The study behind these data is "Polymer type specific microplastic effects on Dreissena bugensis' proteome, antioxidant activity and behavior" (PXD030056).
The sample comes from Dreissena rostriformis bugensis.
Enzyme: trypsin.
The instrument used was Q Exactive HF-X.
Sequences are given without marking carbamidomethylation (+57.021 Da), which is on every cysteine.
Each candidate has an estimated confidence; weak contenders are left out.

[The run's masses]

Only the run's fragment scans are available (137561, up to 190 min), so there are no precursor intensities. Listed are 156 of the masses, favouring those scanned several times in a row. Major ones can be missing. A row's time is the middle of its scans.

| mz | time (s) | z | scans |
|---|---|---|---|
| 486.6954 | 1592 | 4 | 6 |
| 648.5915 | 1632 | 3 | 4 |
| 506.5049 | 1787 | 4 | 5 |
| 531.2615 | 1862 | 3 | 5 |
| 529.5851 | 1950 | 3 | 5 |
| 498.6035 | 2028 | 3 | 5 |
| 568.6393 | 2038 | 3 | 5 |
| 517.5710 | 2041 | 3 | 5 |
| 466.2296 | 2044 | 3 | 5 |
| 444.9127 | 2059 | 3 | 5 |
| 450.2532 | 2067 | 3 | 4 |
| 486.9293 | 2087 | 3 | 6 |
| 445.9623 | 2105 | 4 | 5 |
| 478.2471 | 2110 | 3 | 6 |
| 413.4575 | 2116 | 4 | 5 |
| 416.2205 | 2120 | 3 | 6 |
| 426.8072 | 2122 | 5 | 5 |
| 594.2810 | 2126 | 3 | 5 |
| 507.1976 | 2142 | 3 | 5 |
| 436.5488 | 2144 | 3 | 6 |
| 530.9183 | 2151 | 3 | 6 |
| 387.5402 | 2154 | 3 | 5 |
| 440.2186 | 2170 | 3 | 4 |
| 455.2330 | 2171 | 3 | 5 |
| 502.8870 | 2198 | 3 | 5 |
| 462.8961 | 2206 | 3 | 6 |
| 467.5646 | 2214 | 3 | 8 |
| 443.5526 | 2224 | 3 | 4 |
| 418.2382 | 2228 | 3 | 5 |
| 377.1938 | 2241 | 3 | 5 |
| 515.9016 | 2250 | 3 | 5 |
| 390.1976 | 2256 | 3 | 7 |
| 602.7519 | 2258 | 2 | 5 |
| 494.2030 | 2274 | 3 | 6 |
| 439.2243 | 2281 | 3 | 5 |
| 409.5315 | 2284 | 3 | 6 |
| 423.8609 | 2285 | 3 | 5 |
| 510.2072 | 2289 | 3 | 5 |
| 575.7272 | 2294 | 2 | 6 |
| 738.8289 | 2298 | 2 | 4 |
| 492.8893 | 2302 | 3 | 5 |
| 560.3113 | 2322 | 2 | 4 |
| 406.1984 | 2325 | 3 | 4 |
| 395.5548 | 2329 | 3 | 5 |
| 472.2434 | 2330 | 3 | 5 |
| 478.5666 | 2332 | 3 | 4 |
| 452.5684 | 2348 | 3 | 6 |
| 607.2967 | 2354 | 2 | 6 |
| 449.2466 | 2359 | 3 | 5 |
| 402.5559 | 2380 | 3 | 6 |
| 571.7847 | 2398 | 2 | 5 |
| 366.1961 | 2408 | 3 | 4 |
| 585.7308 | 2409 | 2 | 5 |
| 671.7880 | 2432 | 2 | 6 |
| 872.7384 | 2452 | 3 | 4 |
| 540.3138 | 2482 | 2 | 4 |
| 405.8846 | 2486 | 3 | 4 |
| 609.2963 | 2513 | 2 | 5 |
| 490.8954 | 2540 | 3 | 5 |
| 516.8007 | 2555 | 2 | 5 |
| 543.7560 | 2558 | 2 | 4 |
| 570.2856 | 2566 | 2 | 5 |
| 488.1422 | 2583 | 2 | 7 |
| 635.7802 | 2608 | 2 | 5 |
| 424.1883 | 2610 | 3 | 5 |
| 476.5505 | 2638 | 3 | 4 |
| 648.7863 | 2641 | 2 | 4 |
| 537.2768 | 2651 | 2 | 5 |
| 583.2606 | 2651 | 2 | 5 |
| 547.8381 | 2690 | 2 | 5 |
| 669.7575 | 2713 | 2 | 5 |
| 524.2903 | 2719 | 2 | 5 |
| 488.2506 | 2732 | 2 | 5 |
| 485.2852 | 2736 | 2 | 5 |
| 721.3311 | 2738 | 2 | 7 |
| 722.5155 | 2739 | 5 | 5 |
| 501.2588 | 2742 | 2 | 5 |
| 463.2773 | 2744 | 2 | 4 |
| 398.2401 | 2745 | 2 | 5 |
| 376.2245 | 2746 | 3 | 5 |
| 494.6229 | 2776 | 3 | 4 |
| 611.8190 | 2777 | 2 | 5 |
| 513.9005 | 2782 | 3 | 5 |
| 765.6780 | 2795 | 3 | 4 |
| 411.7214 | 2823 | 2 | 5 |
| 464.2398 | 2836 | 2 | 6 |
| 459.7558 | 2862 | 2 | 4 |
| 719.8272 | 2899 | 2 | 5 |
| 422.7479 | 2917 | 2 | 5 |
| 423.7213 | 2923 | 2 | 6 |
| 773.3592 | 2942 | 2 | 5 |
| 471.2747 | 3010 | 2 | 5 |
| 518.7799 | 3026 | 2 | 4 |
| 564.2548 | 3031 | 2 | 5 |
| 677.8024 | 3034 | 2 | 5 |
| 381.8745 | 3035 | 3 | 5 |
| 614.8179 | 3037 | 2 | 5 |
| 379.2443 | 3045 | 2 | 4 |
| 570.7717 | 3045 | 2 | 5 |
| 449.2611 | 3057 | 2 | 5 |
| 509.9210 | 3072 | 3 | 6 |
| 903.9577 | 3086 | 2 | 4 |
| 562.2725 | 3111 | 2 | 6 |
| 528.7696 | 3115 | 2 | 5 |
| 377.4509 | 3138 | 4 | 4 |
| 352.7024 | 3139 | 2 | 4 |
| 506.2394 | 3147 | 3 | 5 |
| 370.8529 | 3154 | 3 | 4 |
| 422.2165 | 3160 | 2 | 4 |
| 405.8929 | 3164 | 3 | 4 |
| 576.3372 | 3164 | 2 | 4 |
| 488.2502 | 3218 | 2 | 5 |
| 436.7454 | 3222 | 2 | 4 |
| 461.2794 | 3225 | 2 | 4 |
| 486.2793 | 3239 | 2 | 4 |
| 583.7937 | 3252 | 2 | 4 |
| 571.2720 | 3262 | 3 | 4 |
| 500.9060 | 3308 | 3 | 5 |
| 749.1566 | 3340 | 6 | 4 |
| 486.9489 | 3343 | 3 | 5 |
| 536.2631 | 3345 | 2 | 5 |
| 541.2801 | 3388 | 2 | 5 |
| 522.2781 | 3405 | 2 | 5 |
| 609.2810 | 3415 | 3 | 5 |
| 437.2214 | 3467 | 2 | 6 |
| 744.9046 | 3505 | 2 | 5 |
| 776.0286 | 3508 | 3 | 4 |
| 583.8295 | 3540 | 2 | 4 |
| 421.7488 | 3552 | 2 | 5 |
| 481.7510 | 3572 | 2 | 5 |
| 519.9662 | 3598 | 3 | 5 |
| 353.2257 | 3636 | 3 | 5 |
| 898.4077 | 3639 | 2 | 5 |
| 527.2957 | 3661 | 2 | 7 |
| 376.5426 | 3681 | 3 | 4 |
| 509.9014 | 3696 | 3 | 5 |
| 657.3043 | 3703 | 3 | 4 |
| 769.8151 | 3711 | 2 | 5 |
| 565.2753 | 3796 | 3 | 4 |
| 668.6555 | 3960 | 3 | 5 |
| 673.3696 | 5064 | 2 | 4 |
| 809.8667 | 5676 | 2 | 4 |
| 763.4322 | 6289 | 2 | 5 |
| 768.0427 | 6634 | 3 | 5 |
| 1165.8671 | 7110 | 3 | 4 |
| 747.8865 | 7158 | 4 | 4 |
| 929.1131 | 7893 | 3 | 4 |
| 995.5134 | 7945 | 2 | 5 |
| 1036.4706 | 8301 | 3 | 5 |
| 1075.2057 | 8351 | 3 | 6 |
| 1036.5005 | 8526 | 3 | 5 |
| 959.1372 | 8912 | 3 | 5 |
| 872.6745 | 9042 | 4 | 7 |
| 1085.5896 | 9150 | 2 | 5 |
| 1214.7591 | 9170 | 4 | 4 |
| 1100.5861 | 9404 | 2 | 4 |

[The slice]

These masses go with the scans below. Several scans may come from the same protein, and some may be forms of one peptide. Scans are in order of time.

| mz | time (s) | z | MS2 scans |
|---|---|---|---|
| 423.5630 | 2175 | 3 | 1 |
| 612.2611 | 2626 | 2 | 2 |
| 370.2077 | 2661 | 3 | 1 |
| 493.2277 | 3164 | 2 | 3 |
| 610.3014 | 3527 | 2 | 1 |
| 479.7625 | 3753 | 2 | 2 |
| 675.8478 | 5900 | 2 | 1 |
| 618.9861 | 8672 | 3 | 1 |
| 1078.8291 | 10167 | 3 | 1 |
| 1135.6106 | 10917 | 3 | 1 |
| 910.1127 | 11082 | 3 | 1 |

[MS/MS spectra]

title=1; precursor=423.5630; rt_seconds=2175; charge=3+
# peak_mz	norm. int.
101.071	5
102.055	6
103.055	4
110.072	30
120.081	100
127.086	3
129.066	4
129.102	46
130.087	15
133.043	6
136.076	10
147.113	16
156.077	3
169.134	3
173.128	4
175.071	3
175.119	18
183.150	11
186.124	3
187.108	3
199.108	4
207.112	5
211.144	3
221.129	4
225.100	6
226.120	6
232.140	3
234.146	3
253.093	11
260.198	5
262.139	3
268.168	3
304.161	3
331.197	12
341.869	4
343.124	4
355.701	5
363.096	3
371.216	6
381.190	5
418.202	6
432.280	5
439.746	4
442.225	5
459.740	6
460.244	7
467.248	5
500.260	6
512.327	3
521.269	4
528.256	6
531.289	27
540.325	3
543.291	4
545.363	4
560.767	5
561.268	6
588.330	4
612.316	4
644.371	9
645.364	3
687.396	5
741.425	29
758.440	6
ID: FKDHPILNER - 99%
Peak identities: 175.119 = y1, 304.161 = y2, 418.202 = y3, 531.289 = y4, 644.371 = y5, 741.425 = y6, 371.216 = y6++, 439.746 = y7++, 528.256 = b4, 500.260 = a4, 183.150 = int(PI-CO), 211.144 = int(PI), 225.100 = int(DH-CO), 253.093 = int(DH), 381.190 = int(KDH), 102.055 = Imm-E, 110.072 = Imm-H, 120.081 = Imm-F

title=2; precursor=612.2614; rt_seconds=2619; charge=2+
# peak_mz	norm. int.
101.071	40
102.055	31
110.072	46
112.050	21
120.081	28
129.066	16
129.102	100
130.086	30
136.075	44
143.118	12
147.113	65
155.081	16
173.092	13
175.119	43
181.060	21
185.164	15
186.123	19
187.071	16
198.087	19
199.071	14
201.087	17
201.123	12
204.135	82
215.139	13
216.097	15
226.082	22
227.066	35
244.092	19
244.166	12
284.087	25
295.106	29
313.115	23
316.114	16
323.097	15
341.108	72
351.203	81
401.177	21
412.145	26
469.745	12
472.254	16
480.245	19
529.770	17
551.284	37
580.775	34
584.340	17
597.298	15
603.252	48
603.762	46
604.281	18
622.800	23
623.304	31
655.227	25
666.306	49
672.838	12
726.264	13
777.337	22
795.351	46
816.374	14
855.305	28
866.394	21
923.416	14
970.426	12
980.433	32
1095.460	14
ID: QDGGAEDAEFGK - 99%
Peak identities: 147.113 = y1, 204.135 = y2, 351.203 = y3, 480.245 = y4, 551.284 = y5, 666.306 = y6, 795.351 = y7, 866.394 = y8, 923.416 = y9, 980.433 = y10, 1095.460 = y11, 244.092 = b2, 129.102 = y1-H2O, 130.086 = y1-NH3, 186.123 = y2-H2O, 777.337 = y7-H2O, 226.082 = b2-H2O, 227.066 = b2-NH3, 284.087 = b3-NH3, 341.108 = b4-NH3, 412.145 = b5-NH3, 655.227 = b7-H2O, 726.264 = b8-H2O, 855.305 = b9-H2O, 101.071 = a1, 216.097 = a2, 603.252 = p-H2O++, 129.066 = int(GA), 173.092 = int(AE-CO), 187.071 = int(DA), 201.087 = int(AE), 316.114 = int(AED), 102.055 = Imm-E, 120.081 = Imm-F

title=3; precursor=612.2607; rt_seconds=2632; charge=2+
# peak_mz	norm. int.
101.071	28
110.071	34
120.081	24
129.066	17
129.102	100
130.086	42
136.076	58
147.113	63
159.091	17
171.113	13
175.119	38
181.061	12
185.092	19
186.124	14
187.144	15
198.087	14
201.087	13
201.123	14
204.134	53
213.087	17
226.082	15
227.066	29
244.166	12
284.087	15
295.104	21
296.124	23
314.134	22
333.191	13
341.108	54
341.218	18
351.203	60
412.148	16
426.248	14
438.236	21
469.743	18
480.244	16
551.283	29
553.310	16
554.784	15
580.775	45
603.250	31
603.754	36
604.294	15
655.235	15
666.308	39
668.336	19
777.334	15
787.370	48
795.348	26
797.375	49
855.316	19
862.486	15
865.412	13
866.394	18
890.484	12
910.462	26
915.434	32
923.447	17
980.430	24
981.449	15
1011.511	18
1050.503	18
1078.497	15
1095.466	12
The same precursor as scan 2 and at about the same time. The peaks in common include scan 2's y3, y4, y5, y6, y7, y8, y10 and y11.
ID: QDGGAEDAEFGK - 99%
Peak identities: 147.113 = y1, 204.134 = y2, 351.203 = y3, 480.244 = y4, 551.283 = y5, 666.308 = y6, 795.348 = y7, 866.394 = y8, 980.430 = y10, 1095.466 = y11, 129.102 = y1-H2O, 130.086 = y1-NH3, 186.124 = y2-H2O, 333.191 = y3-H2O, 777.334 = y7-H2O, 226.082 = b2-H2O, 227.066 = b2-NH3, 284.087 = b3-NH3, 341.108 = b4-NH3, 412.148 = b5-NH3, 655.235 = b7-H2O, 855.316 = b9-H2O, 101.071 = a1, 603.754 = p-NH3++, 129.066 = int(GA), 201.087 = int(AE), 120.081 = Imm-F

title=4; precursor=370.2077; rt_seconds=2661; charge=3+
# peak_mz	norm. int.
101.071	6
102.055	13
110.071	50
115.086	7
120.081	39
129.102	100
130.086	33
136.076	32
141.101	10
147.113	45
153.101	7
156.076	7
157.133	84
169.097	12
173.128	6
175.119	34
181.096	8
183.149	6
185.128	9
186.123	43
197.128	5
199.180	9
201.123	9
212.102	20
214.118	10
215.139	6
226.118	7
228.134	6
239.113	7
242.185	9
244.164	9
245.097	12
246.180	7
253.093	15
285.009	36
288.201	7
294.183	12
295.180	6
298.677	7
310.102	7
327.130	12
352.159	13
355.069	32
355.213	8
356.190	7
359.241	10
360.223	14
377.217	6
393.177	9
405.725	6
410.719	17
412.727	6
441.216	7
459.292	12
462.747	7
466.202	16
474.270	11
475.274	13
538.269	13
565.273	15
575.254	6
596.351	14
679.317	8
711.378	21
ID: AINVDHVNVK - 99%
Peak identities: 147.113 = y1, 246.180 = y2, 360.223 = y3, 459.292 = y4, 596.351 = y5, 298.677 = y5++, 711.378 = y6, 356.190 = y6++, 405.725 = y7++, 462.747 = y8++, 185.128 = b2, 129.102 = y1-H2O, 130.086 = y1-NH3, 157.133 = a2, 352.159 = int(VDH), 466.202 = int(NVDH), 110.071 = Imm-H

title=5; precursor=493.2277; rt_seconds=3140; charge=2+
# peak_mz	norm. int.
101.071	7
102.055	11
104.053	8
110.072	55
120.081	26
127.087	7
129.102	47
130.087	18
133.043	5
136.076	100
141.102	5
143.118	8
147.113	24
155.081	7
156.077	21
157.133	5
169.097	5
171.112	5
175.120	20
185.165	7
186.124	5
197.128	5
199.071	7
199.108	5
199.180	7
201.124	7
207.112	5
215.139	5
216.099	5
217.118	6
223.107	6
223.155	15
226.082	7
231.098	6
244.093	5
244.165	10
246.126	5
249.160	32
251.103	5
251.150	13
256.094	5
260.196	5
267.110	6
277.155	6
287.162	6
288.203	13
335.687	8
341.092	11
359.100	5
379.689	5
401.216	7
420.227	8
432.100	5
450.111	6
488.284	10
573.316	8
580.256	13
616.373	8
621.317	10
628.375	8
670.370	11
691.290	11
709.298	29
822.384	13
ID: YLECCIK - 99%
Peak identities: 147.113 = y1, 260.196 = y2, 420.227 = y3, 580.256 = y4, 709.298 = y5, 822.384 = y6, 277.155 = b2, 129.102 = y1-H2O, 130.087 = y1-NH3, 691.290 = y5-H2O, 249.160 = a2, 432.100 = int(ECC-H2O), 450.111 = int(ECC), 102.055 = Imm-E, 133.043 = Imm-C(cam), 136.076 = Imm-Y

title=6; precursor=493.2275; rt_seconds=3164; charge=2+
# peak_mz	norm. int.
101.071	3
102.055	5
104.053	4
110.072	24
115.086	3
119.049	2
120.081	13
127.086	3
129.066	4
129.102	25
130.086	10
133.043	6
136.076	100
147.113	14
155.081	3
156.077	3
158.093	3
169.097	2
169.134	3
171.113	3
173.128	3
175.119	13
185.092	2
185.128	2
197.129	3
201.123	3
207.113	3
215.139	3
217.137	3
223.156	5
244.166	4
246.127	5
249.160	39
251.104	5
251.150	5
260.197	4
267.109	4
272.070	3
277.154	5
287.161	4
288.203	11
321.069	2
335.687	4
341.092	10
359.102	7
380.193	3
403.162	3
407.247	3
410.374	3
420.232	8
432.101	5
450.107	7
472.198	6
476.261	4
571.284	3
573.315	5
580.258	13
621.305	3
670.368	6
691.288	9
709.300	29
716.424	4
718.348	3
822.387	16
Same precursor as scan 5 and at about the same time. Recurring here: that scan's b2, y1, y2, y3, y4, y5 and y6.
ID: YLECCIK - 98%
Peak identities: 147.113 = y1, 260.197 = y2, 420.232 = y3, 580.258 = y4, 709.300 = y5, 822.387 = y6, 277.154 = b2, 129.102 = y1-H2O, 130.086 = y1-NH3, 691.288 = y5-H2O, 249.160 = a2, 321.069 = int(CC), 403.162 = int(LEC), 102.055 = Imm-E, 133.043 = Imm-C(cam), 136.076 = Imm-Y

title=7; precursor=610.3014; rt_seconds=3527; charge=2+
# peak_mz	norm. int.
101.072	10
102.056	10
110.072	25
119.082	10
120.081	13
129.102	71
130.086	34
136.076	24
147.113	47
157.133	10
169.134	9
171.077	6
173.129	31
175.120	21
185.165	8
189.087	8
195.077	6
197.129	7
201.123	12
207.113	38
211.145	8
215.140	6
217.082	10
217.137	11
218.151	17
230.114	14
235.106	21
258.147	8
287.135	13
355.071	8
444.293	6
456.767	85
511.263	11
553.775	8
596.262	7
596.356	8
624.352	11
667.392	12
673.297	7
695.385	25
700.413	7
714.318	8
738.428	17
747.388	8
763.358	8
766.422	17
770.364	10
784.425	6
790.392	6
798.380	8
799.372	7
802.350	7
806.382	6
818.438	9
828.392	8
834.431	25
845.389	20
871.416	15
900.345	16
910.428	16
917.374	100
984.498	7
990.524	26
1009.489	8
ID: SFLTHEDLEK with an M+1 precursor - 70%
Peak identities: 147.113 = y1, 770.364 = y6, 871.416 = y7, 984.498 = y8, 235.106 = b2, 129.102 = y1-H2O, 130.086 = y1-NH3, 258.147 = y2-H2O, 207.113 = a2, 102.056 = Imm-E, 110.072 = Imm-H, 120.081 = Imm-F

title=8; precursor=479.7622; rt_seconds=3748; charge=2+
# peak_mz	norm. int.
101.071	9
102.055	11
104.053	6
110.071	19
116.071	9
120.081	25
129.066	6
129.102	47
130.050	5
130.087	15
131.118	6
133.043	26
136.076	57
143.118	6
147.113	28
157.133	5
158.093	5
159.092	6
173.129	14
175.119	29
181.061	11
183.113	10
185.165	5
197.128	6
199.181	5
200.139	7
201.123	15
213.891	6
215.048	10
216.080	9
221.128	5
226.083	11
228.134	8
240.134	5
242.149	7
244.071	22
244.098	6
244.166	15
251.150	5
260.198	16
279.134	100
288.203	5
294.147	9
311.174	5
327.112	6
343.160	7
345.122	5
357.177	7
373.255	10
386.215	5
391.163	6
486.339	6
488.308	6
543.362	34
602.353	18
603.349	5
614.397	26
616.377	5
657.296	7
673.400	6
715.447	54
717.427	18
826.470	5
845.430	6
ID: ENINEVLK - 85%
Peak identities: 147.113 = y1, 260.198 = y2, 488.308 = y4, 602.353 = y5, 715.447 = y6, 357.177 = b3, 129.102 = y1-H2O, 130.087 = y1-NH3, 226.083 = b2-H2O, 102.055 = a1

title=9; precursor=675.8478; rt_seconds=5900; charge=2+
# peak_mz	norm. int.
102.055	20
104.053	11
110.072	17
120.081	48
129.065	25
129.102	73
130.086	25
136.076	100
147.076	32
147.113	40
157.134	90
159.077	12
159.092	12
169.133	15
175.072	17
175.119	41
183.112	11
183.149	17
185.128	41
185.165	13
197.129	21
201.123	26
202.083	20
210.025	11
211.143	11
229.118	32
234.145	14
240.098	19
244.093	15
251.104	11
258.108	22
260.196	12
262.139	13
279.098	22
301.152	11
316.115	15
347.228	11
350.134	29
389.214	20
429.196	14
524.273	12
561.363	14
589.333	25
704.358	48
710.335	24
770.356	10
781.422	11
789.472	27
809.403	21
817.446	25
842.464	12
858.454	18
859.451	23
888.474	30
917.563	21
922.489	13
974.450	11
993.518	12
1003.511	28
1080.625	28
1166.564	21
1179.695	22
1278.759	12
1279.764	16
ID: IDEALVADYVDK - 90%
Peak identities: 147.113 = y1, 262.139 = y2, 524.273 = y4, 710.335 = y6, 809.403 = y7, 922.489 = y8, 993.518 = y9, 229.118 = b2, 429.196 = b4, 129.102 = y1-H2O, 130.086 = y1-NH3, 201.123 = a2, 316.115 = int(DEA), 350.134 = int(ADY), 102.055 = Imm-E, 136.076 = Imm-Y

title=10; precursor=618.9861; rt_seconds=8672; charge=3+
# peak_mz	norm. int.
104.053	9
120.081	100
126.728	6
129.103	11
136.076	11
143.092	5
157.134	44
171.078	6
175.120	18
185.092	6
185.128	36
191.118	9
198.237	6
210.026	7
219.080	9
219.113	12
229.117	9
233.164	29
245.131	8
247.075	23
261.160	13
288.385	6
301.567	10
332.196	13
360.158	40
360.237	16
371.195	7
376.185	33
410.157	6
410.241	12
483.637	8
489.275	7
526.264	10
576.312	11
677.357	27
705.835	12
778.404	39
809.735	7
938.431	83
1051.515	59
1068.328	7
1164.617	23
ID: no confident match

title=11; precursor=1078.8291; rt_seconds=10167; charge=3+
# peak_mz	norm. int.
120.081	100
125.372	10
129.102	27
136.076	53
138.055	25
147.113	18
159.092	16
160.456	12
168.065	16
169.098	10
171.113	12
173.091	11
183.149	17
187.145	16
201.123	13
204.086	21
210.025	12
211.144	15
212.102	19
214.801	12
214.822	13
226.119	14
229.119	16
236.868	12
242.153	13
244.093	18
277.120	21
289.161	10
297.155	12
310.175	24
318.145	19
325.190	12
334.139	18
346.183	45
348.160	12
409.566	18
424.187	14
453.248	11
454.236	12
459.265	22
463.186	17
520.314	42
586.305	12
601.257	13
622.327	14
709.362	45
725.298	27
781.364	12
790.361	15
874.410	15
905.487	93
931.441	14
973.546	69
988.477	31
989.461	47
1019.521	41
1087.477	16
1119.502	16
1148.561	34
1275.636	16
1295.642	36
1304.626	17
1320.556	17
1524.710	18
ID: SIREEM(ox)NDESDEFLDLFENPVSYIGGGR - 90%
Peak identities: 289.161 = y3, 346.183 = y4, 459.265 = y5, 622.327 = y6, 709.362 = y7, 905.487 = y9, 453.248 = y9++, 1019.521 = y10, 1148.561 = y11, 1295.642 = y12, 201.123 = b2, 120.081 = Imm-F, 136.076 = Imm-Y

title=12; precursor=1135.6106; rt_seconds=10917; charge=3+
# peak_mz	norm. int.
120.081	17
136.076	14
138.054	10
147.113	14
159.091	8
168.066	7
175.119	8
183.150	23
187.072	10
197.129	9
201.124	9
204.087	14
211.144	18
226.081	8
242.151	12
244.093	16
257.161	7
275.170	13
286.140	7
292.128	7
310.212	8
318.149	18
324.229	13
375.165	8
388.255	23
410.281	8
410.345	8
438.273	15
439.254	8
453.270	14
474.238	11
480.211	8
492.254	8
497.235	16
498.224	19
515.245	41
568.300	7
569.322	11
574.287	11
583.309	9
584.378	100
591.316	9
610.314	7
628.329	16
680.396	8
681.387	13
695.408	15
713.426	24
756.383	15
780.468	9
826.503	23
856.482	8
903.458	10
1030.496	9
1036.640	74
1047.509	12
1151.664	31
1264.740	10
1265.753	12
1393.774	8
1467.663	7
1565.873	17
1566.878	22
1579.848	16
ID: SLENAIQFGSPILIENVGEELDPILEPVLQK - 99%
Peak identities: 147.113 = y1, 275.170 = y2, 388.255 = y3, 584.378 = y5, 713.426 = y6, 826.503 = y7, 1036.640 = y9, 1151.664 = y10, 1264.740 = y11, 1393.774 = y12, 1579.848 = y14, 201.124 = b2, 515.245 = b5, 628.329 = b6, 756.383 = b7, 903.458 = b8, 1047.509 = b10, 257.161 = y2-H2O, 695.408 = y6-H2O, 497.235 = b5-H2O, 498.224 = b5-NH3, 610.314 = b6-H2O, 1030.496 = b10-NH3, 183.150 = int(PI-CO), 187.072 = int(GE), 197.129 = int(PV), 211.144 = int(PI), 226.081 = int(EN-H2O), 242.151 = int(IQ), 244.093 = int(EN), 286.140 = int(VGE), 292.128 = int(FGS), 310.212 = int(PVL), 324.229 = int(PIL), 438.273 = int(PVLQ), 439.254 = int(LDPI), 453.270 = int(PILE), 680.396 = int(PILIEN), 120.081 = Imm-F, 1265.753 = y11 13C

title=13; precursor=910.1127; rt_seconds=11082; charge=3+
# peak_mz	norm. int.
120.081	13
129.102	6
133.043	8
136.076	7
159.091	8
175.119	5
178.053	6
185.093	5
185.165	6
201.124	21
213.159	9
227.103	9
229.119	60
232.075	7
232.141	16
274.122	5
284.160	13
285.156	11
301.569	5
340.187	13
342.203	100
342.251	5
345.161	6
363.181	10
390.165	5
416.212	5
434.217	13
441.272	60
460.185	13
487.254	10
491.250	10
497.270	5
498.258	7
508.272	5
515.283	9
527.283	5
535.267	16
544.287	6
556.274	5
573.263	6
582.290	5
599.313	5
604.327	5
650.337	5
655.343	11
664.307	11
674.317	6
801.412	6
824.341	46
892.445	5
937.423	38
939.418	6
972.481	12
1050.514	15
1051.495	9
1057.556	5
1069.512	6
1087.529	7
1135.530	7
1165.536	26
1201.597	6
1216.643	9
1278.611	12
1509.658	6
ID: TTVNVFNDITLCALDIICETAMGR with an M+1 precursor - 98%
Peak identities: 175.119 = y1, 232.141 = y2, 363.181 = y3, 434.217 = y4, 535.267 = y5, 664.307 = y6, 824.341 = y7, 937.423 = y8, 1050.514 = y9, 1165.536 = y10, 1278.611 = y11, 416.212 = b4, 515.283 = b5, 185.093 = b2-H2O, 284.160 = b3-H2O, 497.270 = b5-H2O, 498.258 = b5-NH3, 342.203 = int(LDI), 345.161 = int(LCA), 460.185 = int(CALD), 120.081 = Imm-F, 133.043 = Imm-C(cam)

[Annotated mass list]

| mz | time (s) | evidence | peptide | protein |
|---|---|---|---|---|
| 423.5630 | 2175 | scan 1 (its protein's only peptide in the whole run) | FKDHPILNER | Protein kinase domain-containing protein (A0A9D4CBB6) (rests on one peptide) |
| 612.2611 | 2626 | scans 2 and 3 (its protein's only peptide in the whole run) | QDGGAEDAEFGK | Glycoprotein-N-acetylgalactosamine 3-beta-galactosyltransferase 1 (A0A9D4C2Q7) (rests on one peptide) |
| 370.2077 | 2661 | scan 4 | AINVDHVNVK | beta-glucosidase (A0A9D4N7U2) |
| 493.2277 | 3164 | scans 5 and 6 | YLECCIK | Cytochrome P450 (A0A9D4M8Y5) |
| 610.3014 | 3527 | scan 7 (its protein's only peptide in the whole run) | SFLTHEDLEK with an M+1 precursor (uncertain) | Glycoprotein-N-acetylgalactosamine 3-beta-galactosyltransferase 1 (A0A9D4C2Q7), if the peptide is right (rests on one peptide) |
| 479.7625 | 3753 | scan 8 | ENINEVLK | beta-glucosidase (A0A9D4N7U2) |
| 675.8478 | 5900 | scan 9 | IDEALVADYVDK | AAA+ ATPase domain-containing protein (A0A9D4LZQ1) |
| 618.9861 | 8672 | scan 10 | unknown | - |
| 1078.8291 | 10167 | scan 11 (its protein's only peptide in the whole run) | SIREEM(ox)NDESDEFLDLFENPVSYIGGGR | Gelsolin-like domain-containing protein (A0A9D4D986) (rests on one peptide) |
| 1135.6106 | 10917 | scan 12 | SLENAIQFGSPILIENVGEELDPILEPVLQK | AAA+ ATPase domain-containing protein (A0A9D4LZQ1) |
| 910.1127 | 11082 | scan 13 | TTVNVFNDITLCALDIICETAMGR with an M+1 precursor | Cytochrome P450 (A0A9D4M8Y5) |

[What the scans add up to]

- Scans 4 and 8: 2 peptides of beta-glucosidase (DPMN_015477, A0A9D4N7U2, Dreissena polymorpha). These scans cover residues 415-422 and 1382-1391 of its 1493 residues.
- Scans 5, 6 and 13: 2 peptides of Cytochrome P450 (DPMN_034604, A0A9D4M8Y5, Dreissena polymorpha). These scans cover residues 163-186 and 366-372 of its 510 residues.
- Scans 9 and 12: 2 peptides of AAA+ ATPase domain-containing protein (DPMN_030315, A0A9D4LZQ1, Dreissena polymorpha). These scans cover residues 508-519 and 3063-3093 of its 3199 residues.